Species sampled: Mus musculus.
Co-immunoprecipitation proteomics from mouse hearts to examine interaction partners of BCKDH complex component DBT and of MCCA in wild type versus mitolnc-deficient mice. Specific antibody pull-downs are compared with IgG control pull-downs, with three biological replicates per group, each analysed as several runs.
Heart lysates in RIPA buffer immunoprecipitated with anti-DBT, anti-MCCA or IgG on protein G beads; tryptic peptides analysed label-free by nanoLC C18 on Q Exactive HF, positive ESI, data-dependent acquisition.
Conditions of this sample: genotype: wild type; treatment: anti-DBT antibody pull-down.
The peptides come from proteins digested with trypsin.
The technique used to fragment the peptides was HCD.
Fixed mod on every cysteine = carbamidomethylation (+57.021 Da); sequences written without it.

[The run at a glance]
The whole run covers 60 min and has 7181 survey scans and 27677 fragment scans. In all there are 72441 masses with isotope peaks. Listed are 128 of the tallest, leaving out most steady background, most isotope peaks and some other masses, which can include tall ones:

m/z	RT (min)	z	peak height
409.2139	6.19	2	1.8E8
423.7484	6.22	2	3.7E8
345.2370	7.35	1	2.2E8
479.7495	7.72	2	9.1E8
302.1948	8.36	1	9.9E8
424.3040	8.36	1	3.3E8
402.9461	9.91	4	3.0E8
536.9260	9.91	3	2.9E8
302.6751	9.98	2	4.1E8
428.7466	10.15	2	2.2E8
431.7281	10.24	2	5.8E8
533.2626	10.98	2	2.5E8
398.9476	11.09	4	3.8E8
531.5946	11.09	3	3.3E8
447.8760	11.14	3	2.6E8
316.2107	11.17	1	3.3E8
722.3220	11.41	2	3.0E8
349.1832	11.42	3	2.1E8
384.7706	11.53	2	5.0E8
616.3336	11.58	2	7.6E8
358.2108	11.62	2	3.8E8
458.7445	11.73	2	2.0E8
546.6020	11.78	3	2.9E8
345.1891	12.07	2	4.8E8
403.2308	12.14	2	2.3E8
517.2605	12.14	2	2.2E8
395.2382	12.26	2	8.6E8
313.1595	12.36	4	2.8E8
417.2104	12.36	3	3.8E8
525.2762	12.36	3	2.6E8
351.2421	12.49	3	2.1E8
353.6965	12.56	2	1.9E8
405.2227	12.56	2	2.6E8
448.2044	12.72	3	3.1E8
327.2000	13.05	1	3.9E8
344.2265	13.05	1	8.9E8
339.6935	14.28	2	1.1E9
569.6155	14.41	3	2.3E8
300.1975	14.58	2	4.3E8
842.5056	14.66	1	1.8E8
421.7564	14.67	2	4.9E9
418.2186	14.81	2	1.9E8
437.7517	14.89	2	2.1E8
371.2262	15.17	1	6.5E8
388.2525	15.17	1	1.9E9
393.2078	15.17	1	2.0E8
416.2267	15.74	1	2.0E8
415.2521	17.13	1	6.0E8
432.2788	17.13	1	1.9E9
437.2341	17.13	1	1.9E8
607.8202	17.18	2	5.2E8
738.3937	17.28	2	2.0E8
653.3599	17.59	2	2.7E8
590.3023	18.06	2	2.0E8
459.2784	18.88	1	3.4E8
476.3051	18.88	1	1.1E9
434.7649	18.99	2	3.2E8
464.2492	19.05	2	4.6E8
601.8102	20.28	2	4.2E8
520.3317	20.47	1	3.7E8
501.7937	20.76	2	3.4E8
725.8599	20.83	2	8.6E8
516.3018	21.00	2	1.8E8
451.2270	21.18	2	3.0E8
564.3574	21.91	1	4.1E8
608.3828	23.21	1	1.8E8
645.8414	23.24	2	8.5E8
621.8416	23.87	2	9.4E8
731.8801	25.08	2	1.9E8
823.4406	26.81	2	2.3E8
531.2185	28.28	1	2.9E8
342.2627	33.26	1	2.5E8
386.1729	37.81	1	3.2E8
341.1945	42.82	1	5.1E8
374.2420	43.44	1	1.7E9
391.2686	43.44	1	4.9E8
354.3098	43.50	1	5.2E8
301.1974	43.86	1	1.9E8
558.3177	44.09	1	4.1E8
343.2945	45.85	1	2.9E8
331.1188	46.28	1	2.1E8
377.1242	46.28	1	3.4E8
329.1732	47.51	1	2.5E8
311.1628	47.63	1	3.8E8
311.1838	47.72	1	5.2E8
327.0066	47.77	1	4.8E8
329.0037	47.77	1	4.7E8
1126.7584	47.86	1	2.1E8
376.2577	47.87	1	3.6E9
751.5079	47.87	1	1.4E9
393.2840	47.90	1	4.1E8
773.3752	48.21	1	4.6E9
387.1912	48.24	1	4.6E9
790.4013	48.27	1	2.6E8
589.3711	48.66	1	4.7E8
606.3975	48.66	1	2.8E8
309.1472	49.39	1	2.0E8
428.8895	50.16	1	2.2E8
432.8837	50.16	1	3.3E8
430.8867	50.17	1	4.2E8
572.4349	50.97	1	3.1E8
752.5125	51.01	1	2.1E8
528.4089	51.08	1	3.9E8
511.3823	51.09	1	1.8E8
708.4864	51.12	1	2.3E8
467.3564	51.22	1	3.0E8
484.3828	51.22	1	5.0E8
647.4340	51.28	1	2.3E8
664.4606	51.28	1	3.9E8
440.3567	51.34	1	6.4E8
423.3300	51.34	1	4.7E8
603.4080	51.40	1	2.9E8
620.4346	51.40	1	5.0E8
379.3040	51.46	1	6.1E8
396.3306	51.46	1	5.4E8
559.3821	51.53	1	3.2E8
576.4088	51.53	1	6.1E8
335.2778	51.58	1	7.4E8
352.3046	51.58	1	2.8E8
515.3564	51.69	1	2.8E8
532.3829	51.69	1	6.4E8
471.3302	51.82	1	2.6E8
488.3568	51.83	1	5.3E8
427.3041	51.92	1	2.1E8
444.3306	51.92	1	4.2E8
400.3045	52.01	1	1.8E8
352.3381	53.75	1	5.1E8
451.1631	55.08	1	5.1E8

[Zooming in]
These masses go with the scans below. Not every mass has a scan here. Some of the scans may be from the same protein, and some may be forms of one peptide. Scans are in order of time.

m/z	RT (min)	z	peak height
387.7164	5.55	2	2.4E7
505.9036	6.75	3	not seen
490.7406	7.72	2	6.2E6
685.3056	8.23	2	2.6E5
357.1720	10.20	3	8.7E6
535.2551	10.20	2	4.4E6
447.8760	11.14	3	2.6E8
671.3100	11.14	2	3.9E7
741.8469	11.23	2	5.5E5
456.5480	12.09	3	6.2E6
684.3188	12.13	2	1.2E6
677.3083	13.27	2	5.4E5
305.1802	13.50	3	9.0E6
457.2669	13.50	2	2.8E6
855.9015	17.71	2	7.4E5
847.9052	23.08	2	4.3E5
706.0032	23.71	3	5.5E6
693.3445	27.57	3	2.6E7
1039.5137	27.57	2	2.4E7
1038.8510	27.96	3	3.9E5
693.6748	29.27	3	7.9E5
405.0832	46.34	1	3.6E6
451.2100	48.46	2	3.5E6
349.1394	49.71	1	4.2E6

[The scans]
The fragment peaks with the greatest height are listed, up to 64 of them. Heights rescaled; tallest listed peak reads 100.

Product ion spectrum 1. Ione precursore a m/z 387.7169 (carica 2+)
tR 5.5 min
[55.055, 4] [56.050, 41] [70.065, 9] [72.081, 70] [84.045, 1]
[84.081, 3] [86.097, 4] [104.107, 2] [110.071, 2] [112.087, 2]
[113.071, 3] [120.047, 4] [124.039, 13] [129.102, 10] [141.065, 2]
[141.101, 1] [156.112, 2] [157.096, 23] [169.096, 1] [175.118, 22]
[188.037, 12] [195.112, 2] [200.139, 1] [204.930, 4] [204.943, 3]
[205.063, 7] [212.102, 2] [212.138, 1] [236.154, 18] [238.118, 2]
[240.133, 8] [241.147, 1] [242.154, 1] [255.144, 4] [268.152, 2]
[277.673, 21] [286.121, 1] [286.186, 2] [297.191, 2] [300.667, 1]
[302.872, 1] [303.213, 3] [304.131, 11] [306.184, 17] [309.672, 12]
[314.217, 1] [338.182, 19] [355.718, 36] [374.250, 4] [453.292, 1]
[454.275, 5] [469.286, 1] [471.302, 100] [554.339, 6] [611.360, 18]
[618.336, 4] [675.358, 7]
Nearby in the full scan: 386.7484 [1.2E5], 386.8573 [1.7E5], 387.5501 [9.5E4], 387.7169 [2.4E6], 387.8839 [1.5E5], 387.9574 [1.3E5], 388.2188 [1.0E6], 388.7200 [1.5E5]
Labelled peaks: 70.07 [imm. P], 72.08 [imm. V], 84.08 [imm. K-17], 112.09 [imm. R-17], 129.10 [a2], 141.10 [int(PA-28)], 157.10 [b2], 169.10 [int(PA)], 175.12 [y1], 200.14 [int(AK)], 205.06 [int(GM[+15.9949])], 236.15 [y4(2+)], 240.13 [b3-64], 277.67 [y5-64(2+)], 286.12 [b3-18], 286.19 [y2-17], 297.19 [int(PAK)], 303.21 [y2], 304.13 [b3], 306.18 [y6-64(2+)], 309.67 [y5(2+)], 338.18 [y6(2+)], 355.72 [p-64(2+)], 374.25 [y3], 453.29 [y4-18], 454.28 [y4-17], 471.30 [y4], 554.34 [y5-64], 611.36 [y6-64], 618.34 [y5], 675.36 [y6]
Putative IDs:
1) VGM[+15.9949]PAKR, probability 0.99

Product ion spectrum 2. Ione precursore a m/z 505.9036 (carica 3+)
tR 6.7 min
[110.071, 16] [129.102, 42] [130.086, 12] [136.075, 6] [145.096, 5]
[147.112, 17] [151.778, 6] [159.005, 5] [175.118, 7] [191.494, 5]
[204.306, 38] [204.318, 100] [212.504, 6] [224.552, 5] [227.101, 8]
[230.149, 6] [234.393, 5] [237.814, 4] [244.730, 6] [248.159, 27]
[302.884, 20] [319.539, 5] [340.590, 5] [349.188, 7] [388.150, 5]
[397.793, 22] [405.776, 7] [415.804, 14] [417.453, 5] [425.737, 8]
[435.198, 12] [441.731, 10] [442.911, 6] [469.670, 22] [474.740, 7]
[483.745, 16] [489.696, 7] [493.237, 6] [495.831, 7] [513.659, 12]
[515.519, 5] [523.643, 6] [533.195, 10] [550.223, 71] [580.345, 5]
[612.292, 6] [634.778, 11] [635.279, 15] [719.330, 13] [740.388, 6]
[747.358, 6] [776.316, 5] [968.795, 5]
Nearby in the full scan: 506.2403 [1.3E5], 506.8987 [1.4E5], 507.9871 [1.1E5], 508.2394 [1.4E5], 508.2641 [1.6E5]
Labelled peaks: 129.10 [y1-18], 130.09 [y1-17], 136.08 [imm. Y], 147.11 [y1], 230.15 [y2-18], 248.16 [y2], 435.20 [b3], 474.74 [y8-18(2+)], 483.75 [y8(2+)], 493.24 [int(VQKD[+21.9819])], 533.20 [b4-17], 550.22 [b4], 634.78 [b10(2+)], 635.28 [b10(2+) iso1], 719.33 [int(PEVQKD[+21.9819])], 740.39 [y6], 776.32 [b6]
Putative IDs:
1) RYDDPEVQKDTK + a sodium ion in place of a proton (+21.982 Da) (site open), probability 0.40
2) other, probability 0.60

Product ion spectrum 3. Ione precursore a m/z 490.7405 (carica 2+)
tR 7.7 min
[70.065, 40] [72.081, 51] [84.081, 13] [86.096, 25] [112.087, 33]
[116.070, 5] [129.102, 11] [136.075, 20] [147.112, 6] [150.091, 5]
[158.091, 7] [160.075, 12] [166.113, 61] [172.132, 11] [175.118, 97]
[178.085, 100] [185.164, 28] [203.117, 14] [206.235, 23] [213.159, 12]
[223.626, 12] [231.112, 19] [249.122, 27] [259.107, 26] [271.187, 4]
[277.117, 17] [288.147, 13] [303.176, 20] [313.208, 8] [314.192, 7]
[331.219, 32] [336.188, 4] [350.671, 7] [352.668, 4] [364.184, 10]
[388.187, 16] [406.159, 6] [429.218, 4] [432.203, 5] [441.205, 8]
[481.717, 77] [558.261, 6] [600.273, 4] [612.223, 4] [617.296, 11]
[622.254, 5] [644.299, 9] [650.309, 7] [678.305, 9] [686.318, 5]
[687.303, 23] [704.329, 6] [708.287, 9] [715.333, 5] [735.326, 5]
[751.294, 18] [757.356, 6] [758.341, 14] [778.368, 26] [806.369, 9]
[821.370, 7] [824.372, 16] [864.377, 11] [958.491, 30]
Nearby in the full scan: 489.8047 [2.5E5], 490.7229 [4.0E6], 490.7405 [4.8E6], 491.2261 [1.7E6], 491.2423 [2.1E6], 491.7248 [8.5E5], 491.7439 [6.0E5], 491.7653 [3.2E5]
Labelled peaks: 72.08 [imm. V], 86.10 [imm. L/I], 112.09 [imm. R-17], 158.09 [y1-17], 175.12 [y1], 185.16 [a2], 213.16 [b2], 303.18 [y3], 336.19 [a3], 364.18 [b3], 432.20 [y8-18(2+)], 441.21 [y8(2+)], 600.27 [y6-17], 617.30 [y6], 650.31 [a6], 678.31 [b6], 735.33 [b7], 751.29 [y7-17], 778.37 [a8], 806.37 [b8], 864.38 [y8-17]
Putative IDs:
1) VLENAEGAR with a sodium ion in place of a proton (+21.982 Da); the site is not settled, probability 0.90

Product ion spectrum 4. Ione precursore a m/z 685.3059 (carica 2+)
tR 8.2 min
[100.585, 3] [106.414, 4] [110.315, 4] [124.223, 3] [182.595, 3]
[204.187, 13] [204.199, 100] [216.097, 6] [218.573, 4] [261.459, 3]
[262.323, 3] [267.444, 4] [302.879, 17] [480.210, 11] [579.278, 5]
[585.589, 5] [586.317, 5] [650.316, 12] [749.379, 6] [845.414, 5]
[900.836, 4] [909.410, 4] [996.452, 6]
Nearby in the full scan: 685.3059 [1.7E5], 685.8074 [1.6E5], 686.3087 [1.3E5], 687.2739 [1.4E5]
Labelled peaks: 480.21 [y4], 579.28 [y5], 586.32 [y6-64], 650.32 [y6], 749.38 [y7], 845.41 [y8-64], 909.41 [y8], 996.45 [y9]
Putative IDs:
1) GTTNSCVAVM[+15.9949]EGK, probability 0.99

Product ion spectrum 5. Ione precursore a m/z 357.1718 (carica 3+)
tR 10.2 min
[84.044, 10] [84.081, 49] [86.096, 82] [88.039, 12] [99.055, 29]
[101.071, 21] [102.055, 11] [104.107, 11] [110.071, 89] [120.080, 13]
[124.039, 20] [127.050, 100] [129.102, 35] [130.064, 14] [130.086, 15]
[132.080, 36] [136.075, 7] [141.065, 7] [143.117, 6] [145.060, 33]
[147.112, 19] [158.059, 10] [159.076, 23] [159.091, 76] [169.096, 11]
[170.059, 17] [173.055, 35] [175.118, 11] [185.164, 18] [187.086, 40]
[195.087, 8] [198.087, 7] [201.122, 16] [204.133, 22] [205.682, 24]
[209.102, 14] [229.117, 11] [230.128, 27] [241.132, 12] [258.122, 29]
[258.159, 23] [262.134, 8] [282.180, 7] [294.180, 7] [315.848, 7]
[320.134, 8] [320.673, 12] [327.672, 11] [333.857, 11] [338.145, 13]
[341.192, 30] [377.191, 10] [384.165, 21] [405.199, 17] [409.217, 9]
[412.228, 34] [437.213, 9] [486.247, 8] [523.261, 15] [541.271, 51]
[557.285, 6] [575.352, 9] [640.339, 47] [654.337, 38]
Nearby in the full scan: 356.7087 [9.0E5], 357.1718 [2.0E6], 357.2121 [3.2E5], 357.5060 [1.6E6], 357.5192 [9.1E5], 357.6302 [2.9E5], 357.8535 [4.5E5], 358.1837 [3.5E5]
Labelled peaks: 84.04 [imm. E-18], 84.08 [imm. K-17], 88.04 [imm. D], 102.06 [imm. E], 110.07 [imm. H], 129.10 [y1-18], 130.09 [y1-17], 145.06 [a2], 147.11 [y1], 159.09 [imm. W], 173.06 [b2], 204.13 [y2], 262.13 [y5-18(2+)], 320.13 [int(EAH-18)], 320.67 [y6(2+)], 338.15 [int(EAH)], 341.19 [y3], 405.20 [y7-17(2+)], 412.23 [y4], 437.21 [int(VEAH)], 523.26 [y5-18], 541.27 [y5], 640.34 [y6]
Putative IDs:
1) GDAWVEAHGK, probability 0.99

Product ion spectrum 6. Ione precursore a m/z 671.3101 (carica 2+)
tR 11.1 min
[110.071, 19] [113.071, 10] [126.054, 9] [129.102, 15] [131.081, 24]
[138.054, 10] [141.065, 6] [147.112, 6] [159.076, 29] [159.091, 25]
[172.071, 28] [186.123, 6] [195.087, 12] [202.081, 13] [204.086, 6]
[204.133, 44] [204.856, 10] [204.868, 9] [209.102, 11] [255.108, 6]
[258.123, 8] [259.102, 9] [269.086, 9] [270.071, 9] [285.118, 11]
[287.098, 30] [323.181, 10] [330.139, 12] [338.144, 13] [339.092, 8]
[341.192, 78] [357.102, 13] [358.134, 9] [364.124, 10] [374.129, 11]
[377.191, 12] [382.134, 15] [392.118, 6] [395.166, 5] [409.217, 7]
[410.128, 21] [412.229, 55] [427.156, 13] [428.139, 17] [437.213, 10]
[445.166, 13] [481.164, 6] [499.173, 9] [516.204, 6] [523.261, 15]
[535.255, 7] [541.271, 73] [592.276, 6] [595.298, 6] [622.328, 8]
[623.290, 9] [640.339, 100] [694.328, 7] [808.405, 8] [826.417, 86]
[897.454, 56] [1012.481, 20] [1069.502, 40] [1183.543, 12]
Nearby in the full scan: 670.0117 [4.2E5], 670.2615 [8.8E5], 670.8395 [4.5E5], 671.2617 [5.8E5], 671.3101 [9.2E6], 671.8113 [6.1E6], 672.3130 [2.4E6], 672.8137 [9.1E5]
Against scan 5, this peptide measures about 272.11 Da heavier. Recurring here: scan 5's y1, y2, y3, y4, y5 and y6. Moved by the same mass: scan 5's b2 to 445.17 (b5 here).
Labelled peaks: 110.07 [imm. H], 129.10 [y1-18], 131.08 [a2], 141.07 [b2-18], 147.11 [y1], 159.08 [b2], 159.09 [imm. W], 172.07 [int(NG)], 186.12 [y2-18], 195.09 [int(HG)], 202.08 [int(SN)], 204.13 [y2], 209.10 [int(AH)], 255.11 [b3-18], 258.12 [int(AW)], 259.10 [int(SNG)], 287.10 [int(NGD)], 323.18 [y3-18], 330.14 [b4], 338.14 [int(EAH)], 341.19 [y3], 358.13 [int(NGDA)], 374.13 [int(SNGD)], 395.17 [int(EAHG)], 412.23 [y4], 427.16 [b5-18], 428.14 [b5-17], 437.21 [int(VEAH)], 445.17 [b5], 499.17 [b6-17], 516.20 [b6], 523.26 [y5-18], 535.26 [y10(2+)], 541.27 [y5], 592.28 [y11(2+)], 622.33 [y6-18], 640.34 [y6], 808.41 [y7-18], 826.42 [y7], 897.45 [y8], 1012.48 [y9], 1069.50 [y10], 1183.54 [y11]
Putative IDs:
1) ASNGDAWVEAHGK, probability 0.99

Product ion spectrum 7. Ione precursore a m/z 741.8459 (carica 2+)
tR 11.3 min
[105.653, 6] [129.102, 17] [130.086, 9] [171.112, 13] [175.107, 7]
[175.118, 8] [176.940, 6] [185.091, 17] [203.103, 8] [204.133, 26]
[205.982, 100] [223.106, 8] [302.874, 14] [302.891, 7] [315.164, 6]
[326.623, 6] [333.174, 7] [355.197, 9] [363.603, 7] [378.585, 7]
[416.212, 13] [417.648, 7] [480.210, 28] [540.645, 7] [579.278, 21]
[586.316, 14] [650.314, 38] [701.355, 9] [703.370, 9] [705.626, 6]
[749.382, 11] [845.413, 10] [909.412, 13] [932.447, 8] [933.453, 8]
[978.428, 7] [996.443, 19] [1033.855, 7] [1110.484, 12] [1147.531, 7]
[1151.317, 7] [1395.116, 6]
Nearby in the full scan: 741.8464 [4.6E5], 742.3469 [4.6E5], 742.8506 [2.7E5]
Against scan 4, this peptide measures about 113.08 Da heavier. Shared peaks include scan 4's y4, y5, y6, y7, y8 and y9.
Labelled peaks: 129.10 [y1-18], 130.09 [y1-17], 171.11 [b2], 204.13 [y2], 315.16 [y3-18], 333.17 [y3], 355.20 [b4-18], 416.21 [y4-64], 480.21 [y4], 579.28 [y5], 586.32 [y6-64], 650.31 [y6], 749.38 [y7], 845.41 [y8-64], 909.41 [y8], 932.45 [y9-64], 933.45 [y9-64 iso1], 978.43 [y9-18], 996.44 [y9], 1110.48 [y10], 1147.53 [y11-64]
Putative IDs:
1) LGTTNSCVAVM[+15.9949]EGK, probability 0.99

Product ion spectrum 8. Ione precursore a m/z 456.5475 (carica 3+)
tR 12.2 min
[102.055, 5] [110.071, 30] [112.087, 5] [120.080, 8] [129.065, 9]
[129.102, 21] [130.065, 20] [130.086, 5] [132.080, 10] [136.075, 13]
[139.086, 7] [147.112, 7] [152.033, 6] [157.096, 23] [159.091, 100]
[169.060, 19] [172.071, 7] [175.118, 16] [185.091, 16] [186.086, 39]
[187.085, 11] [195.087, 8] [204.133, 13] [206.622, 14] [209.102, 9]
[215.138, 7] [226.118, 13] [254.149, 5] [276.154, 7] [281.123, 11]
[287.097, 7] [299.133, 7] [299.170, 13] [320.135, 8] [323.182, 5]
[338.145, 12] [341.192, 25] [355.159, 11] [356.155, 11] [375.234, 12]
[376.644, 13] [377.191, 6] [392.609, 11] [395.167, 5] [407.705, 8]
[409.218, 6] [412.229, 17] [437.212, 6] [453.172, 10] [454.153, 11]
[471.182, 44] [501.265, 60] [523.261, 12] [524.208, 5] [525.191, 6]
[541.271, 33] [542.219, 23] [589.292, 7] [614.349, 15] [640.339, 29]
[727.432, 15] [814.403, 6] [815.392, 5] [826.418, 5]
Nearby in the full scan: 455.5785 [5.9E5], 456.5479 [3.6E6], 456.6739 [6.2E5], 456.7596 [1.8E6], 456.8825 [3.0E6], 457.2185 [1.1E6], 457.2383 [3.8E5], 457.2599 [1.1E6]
Relative to scan 6, the neutral mass is about 26.02 Da heavier. Shared peaks include that scan's y1, y2, y3, y4, y5, y6 and y7. Moved by the same mass: that scan's b2 to 185.09, b4 to 356.16, b5 to 471.18, b6 to 542.22.
Labelled peaks: 102.06 [imm. E], 110.07 [imm. H], 129.10 [y1-18], 130.09 [y1-17], 147.11 [y1], 157.10 [a2], 159.09 [imm. W], 172.07 [int(NG)], 185.09 [b2], 195.09 [int(HG)], 204.13 [y2], 209.10 [int(AH)], 281.12 [b3-18], 287.10 [int(NGD)], 299.13 [b3], 323.18 [y3-18], 338.15 [b4-18], 341.19 [y3], 356.16 [b4], 395.17 [int(EAHG)], 412.23 [y4], 437.21 [int(VEAH)], 453.17 [b5-18], 454.15 [b5-17], 471.18 [b5], 523.26 [y5-18], 524.21 [b6-18], 525.19 [b6-17], 541.27 [y5], 542.22 [b6], 640.34 [y6], 826.42 [y7]
Putative IDs:
1) [+26.0157]-ASNGDAWVEAHGK, probability 0.85
2) other, probability 0.15

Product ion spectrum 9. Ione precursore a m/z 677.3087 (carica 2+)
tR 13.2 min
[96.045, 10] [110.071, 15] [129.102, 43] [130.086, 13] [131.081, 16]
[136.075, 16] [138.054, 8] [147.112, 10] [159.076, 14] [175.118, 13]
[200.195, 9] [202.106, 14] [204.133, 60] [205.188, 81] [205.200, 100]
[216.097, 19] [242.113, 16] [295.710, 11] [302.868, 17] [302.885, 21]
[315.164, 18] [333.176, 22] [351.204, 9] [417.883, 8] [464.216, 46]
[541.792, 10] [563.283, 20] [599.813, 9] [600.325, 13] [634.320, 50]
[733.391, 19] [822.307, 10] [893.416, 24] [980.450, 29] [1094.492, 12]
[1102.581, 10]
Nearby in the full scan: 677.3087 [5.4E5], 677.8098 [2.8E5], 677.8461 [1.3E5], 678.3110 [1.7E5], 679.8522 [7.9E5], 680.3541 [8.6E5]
Relative to scan 4, this peptide measures about 15.99 Da lighter. Moved by the same mass: scan 4's y4 to 464.22, y5 to 563.28, y6 to 634.32, y7 to 733.39, y8 to 893.42.
Labelled peaks: 129.10 [y1-18], 130.09 [y1-17], 131.08 [a2], 147.11 [y1], 159.08 [b2], 204.13 [y2], 216.10 [int(TN)], 242.11 [b3-18], 315.16 [y3-18], 333.18 [y3], 464.22 [y4], 563.28 [y5], 634.32 [y6], 733.39 [y7], 893.42 [y8], 980.45 [y9], 1094.49 [y10]
Putative IDs:
1) GTTNSCVAVMEGK, probability 0.99

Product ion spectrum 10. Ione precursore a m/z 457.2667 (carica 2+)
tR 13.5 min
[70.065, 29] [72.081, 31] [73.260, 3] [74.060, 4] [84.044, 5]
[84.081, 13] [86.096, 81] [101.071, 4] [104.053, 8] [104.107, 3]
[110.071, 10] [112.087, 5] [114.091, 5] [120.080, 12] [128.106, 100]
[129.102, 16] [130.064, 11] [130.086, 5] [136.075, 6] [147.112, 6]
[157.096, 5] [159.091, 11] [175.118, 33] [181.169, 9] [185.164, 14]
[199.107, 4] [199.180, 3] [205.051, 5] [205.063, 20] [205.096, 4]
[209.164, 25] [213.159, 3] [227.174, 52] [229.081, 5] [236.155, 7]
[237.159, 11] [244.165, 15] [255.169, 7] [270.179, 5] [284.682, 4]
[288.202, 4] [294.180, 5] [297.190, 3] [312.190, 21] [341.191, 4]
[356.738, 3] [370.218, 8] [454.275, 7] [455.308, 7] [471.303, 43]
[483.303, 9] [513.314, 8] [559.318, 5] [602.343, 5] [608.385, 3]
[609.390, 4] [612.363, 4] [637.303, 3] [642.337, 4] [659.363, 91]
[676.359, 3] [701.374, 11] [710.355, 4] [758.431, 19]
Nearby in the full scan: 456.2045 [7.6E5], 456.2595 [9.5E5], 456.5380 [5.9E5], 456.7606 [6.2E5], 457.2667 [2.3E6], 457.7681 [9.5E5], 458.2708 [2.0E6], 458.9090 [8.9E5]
Relative to scan 1, this peptide measures about 139.10 Da heavier. Shared peaks include scan 1's y1, y4 and y4(2+).
Labelled peaks: 70.07 [imm. P], 72.08 [imm. V], 84.08 [imm. K-17], 86.10 [imm. L/I], 104.05 [imm. M], 112.09 [imm. R-17], 128.11 [a1], 129.10 [int(VG-28)], 157.10 [int(VG)], 175.12 [y1], 227.17 [a2], 236.16 [y4(2+)], 237.16 [b2-18], 255.17 [b2], 294.18 [b3-18], 297.19 [int(PAK)], 312.19 [b3], 454.28 [y4-17], 471.30 [y4], 602.34 [y5], 642.34 [y6-17], 659.36 [y6], 758.43 [y7]
Putative IDs:
1) [+42.0106]-LVGMPAKR, probability 0.85
2) other, probability 0.15

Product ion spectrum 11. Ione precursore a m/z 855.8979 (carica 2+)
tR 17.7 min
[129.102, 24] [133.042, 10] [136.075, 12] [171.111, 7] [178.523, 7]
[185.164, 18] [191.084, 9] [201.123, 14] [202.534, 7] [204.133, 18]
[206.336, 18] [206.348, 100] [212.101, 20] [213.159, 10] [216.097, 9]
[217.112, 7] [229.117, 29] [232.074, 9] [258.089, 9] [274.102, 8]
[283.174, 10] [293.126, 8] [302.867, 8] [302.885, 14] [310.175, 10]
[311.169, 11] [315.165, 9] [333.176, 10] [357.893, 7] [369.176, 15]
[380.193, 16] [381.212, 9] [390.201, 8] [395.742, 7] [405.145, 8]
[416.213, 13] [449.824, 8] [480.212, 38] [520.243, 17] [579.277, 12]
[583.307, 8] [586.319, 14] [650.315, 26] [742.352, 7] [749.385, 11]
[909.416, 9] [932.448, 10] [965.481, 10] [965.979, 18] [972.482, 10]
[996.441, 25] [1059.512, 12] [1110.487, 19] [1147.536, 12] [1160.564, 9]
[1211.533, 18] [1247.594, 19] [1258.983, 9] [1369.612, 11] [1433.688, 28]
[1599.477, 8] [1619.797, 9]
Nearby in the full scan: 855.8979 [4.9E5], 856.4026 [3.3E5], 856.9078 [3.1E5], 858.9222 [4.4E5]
Against scan 7, the neutral mass is about 228.10 Da heavier. The peaks in common include that scan's y3, y4, y5, y6, y7, y8, y9 and y10.
Labelled peaks: 129.10 [y1-18], 133.04 [imm. C(cam)], 201.12 [a2], 204.13 [y2], 229.12 [b2], 315.17 [y3-18], 333.18 [y3], 381.21 [b4-18], 416.21 [y4-64], 480.21 [y4], 579.28 [y5], 583.31 [b6-18], 586.32 [y6-64], 650.32 [y6], 749.39 [y7], 909.42 [y8], 932.45 [y9-64], 996.44 [y9], 1110.49 [y10], 1147.54 [y11-64], 1211.53 [y11], 1369.61 [y13]
Putative IDs:
1) IDLGTTNSCVAVM[+15.9949]EGK, probability 0.99

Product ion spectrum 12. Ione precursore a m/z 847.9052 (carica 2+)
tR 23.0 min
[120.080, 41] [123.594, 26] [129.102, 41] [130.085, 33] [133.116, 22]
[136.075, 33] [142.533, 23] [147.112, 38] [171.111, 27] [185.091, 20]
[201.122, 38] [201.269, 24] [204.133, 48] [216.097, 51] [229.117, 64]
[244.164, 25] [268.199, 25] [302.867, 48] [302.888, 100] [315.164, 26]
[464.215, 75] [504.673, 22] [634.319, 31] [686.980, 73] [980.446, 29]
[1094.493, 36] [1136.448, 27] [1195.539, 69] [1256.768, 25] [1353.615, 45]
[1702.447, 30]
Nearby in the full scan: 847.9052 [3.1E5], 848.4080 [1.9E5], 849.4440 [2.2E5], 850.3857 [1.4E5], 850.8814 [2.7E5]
Against scan 11, this peptide measures about 15.99 Da lighter. Recurring here: that scan's b2 and y2. Shifted by that mass: that scan's y4 to 464.22, y6 to 634.32, y9 to 980.45, y10 to 1094.49, y11 to 1195.54.
Labelled peaks: 129.10 [y1-18], 130.09 [y1-17], 147.11 [y1], 171.11 [int(LG)], 201.12 [a2], 204.13 [y2], 216.10 [int(TN)], 229.12 [b2], 315.16 [y3-18], 464.22 [y4], 634.32 [y6], 980.45 [y9], 1094.49 [y10], 1195.54 [y11], 1353.62 [y13]
Putative IDs:
1) IDLGTTNSCVAVMEGK, probability 0.99

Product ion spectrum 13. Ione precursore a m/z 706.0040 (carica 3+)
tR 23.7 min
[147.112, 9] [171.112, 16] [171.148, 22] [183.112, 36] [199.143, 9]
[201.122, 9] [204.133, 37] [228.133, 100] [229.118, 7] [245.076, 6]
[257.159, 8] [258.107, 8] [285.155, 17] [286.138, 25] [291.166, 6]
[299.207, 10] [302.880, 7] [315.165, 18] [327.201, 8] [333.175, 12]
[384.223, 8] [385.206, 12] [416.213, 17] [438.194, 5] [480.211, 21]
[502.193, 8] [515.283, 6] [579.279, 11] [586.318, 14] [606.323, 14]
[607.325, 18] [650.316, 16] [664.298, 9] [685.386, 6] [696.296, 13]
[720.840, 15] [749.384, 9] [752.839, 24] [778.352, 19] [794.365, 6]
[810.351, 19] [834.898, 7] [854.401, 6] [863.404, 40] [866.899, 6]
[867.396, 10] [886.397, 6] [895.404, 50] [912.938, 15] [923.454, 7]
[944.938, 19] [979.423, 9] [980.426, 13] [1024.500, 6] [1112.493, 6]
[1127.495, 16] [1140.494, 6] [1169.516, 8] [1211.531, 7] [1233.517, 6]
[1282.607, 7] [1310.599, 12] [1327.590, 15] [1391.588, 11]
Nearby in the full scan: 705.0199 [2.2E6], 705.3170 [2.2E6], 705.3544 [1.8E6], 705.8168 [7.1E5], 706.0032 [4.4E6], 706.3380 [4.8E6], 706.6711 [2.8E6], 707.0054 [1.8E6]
Labelled peaks: none made
Putative IDs: none found

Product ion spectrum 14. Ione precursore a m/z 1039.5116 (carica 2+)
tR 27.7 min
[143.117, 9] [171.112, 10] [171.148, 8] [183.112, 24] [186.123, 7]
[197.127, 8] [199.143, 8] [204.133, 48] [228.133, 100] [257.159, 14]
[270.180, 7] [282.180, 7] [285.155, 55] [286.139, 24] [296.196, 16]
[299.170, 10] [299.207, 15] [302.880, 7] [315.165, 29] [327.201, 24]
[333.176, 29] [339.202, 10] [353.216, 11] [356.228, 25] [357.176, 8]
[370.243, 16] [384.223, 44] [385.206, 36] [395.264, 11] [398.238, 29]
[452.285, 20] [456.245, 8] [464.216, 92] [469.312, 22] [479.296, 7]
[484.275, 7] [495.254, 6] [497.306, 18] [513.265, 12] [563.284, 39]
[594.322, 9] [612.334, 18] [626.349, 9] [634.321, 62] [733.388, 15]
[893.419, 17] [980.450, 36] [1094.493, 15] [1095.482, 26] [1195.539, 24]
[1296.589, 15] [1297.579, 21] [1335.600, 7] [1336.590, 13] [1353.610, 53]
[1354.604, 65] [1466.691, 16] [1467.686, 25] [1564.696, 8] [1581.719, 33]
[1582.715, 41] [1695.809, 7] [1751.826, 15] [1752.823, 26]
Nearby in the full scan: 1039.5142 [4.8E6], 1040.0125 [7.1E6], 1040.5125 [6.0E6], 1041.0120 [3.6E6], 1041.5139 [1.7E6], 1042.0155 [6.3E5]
Compared with scan 12, this peptide measures about 383.21 Da heavier. Recurring here: that scan's y2, y4, y6, y9, y10, y11 and y13. Moved by the same mass: scan 12's b2 to 612.33 (b7 here).
Labelled peaks: 143.12 [int(AV-28)], 171.11 [int(AV)], 171.15 [int(VV-28)], 186.12 [y2-18], 199.14 [int(VV)], 204.13 [y2], 228.13 [b3], 270.18 [int(AVV)], 286.14 [int(GID)], 299.21 [a4], 315.17 [y3-18], 327.20 [b4], 333.18 [y3], 356.23 [a5], 384.22 [b5], 385.21 [int(VGID)], 464.22 [y4], 469.31 [a6], 479.30 [b6-18], 497.31 [b6], 563.28 [y5], 594.32 [b7-18], 612.33 [b7], 634.32 [y6], 733.39 [y7], 893.42 [y8], 980.45 [y9], 1094.49 [y10], 1195.54 [y11], 1296.59 [y12], 1335.60 [y13-18], 1336.59 [y13-17], 1353.61 [y13], 1354.60 [y13 iso1], 1466.69 [y14], 1467.69 [y14 iso1], 1564.70 [y15-17], 1581.72 [y15], 1582.72 [y15 iso1], 1751.83 [y17], 1752.82 [y17 iso1]
Putative IDs:
1) GAVVGIDLGTTNSCVAVMEGK, probability 0.99

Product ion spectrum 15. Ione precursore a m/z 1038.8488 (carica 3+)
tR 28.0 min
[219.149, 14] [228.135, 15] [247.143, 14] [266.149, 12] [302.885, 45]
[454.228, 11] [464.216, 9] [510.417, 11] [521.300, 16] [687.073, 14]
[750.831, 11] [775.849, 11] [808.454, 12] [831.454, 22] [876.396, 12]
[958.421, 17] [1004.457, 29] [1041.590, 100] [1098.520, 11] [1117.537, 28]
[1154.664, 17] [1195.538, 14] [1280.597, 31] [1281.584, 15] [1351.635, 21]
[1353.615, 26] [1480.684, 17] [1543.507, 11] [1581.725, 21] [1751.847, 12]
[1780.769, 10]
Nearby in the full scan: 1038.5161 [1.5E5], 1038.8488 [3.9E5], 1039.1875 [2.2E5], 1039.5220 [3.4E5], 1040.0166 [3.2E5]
Labelled peaks: 464.22 [y4], 876.40 [y8-17], 1195.54 [y11], 1353.62 [y13], 1581.73 [y15], 1751.85 [y17]
Putative IDs:
1) RDYASEAIKGAVVGIDLGTTNSCVAVMEGK as its M+3 isotope, probability 0.60
2) other, probability 0.40

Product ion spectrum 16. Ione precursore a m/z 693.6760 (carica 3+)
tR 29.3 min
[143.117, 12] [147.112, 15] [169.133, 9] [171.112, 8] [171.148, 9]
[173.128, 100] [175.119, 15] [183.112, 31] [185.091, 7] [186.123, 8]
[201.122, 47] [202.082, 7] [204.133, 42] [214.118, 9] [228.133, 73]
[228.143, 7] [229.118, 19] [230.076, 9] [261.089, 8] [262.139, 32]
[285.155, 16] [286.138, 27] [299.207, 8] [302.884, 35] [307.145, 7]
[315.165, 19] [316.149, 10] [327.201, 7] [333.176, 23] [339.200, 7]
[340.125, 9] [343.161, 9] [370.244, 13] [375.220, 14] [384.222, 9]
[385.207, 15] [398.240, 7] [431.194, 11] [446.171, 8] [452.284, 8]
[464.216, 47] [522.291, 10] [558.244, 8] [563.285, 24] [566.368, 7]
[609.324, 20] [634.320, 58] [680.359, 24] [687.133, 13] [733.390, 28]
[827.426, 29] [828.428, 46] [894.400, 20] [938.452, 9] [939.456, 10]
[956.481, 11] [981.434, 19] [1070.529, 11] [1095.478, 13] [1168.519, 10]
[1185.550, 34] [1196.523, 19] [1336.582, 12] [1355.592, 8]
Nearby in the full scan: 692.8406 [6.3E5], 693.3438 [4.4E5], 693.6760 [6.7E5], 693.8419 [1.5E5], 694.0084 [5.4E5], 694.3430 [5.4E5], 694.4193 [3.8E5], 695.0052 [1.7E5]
Against scan 14, the neutral mass is about 1.00 Da heavier. Shared peaks include that scan's b4, b5, y2, y3, y4, y5, y6 and y7. Shifted by that mass: that scan's y10 to 1095.48, y11 to 1196.52.
Labelled peaks: 147.11 [y1], 186.12 [y2-18], 204.13 [y2], 228.13 [b3], 286.14 [int(GID)], 299.21 [a4], 315.17 [y3-18], 316.15 [y3-17], 327.20 [b4], 333.18 [y3], 384.22 [b5], 385.21 [int(VGID)], 431.19 [int(AVME)], 464.22 [y4], 563.29 [y5], 634.32 [y6], 733.39 [y7], 1095.48 [y10], 1196.52 [y11], 1336.58 [y13-18]
Putative IDs:
1) GAVVGIDLGTTN[+0.9840]SCVAVMEGK, probability 0.50
2) other, probability 0.50

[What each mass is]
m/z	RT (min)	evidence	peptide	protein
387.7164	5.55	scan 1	VGM[+15.9949]PAKR	Hspa9
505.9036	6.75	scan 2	RYDDPEVQKDTK plus a sodium ion in place of a proton (+21.982 Da), site not determined (only a guess)	Hspa9, if the peptide is right
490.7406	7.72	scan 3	VLENAEGAR, carrying a sodium ion in place of a proton (+21.982 Da) at an undetermined site	Hspa9
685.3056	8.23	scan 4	GTTNSCVAVM[+15.9949]EGK	Hspa9
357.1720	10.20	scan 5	GDAWVEAHGK	Hspa9
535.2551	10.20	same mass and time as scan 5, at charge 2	GDAWVEAHGK	Hspa9
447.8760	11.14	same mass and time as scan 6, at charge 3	ASNGDAWVEAHGK	Hspa9
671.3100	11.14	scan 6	ASNGDAWVEAHGK	Hspa9
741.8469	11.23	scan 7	LGTTNSCVAVM[+15.9949]EGK	Hspa9
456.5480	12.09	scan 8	[+26.0157]-ASNGDAWVEAHGK	Hspa9
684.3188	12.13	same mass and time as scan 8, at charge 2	[+26.0157]-ASNGDAWVEAHGK	Hspa9
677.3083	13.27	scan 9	GTTNSCVAVMEGK	Hspa9
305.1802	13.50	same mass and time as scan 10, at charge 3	[+42.0106]-LVGMPAKR	Hspa9
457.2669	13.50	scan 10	[+42.0106]-LVGMPAKR	Hspa9
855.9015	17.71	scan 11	IDLGTTNSCVAVM[+15.9949]EGK	Hspa9
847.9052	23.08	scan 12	IDLGTTNSCVAVMEGK	Hspa9
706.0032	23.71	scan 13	unknown	-
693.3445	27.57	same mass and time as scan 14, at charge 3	GAVVGIDLGTTNSCVAVMEGK	Hspa9
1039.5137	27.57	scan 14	GAVVGIDLGTTNSCVAVMEGK	Hspa9
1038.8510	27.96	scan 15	RDYASEAIKGAVVGIDLGTTNSCVAVMEGK as its M+3 isotope (uncertain)	Hspa9, if the peptide is right
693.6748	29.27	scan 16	GAVVGIDLGTTN[+0.9840]SCVAVMEGK (uncertain)	Hspa9, if the peptide is right
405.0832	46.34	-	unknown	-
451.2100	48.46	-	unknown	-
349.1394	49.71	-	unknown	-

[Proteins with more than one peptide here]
- Scans 1, 3, 4, 5, 6, 7, 8, 9, 10, 11, 12 and 14: 9 peptides of Stress-70 protein, mitochondrial (Hspa9, P38647). These scans cover residues 53-73, 77-85, 100-107 and 147-159 of its 679 residues. Scans 2, 15 and 16 may belong here too.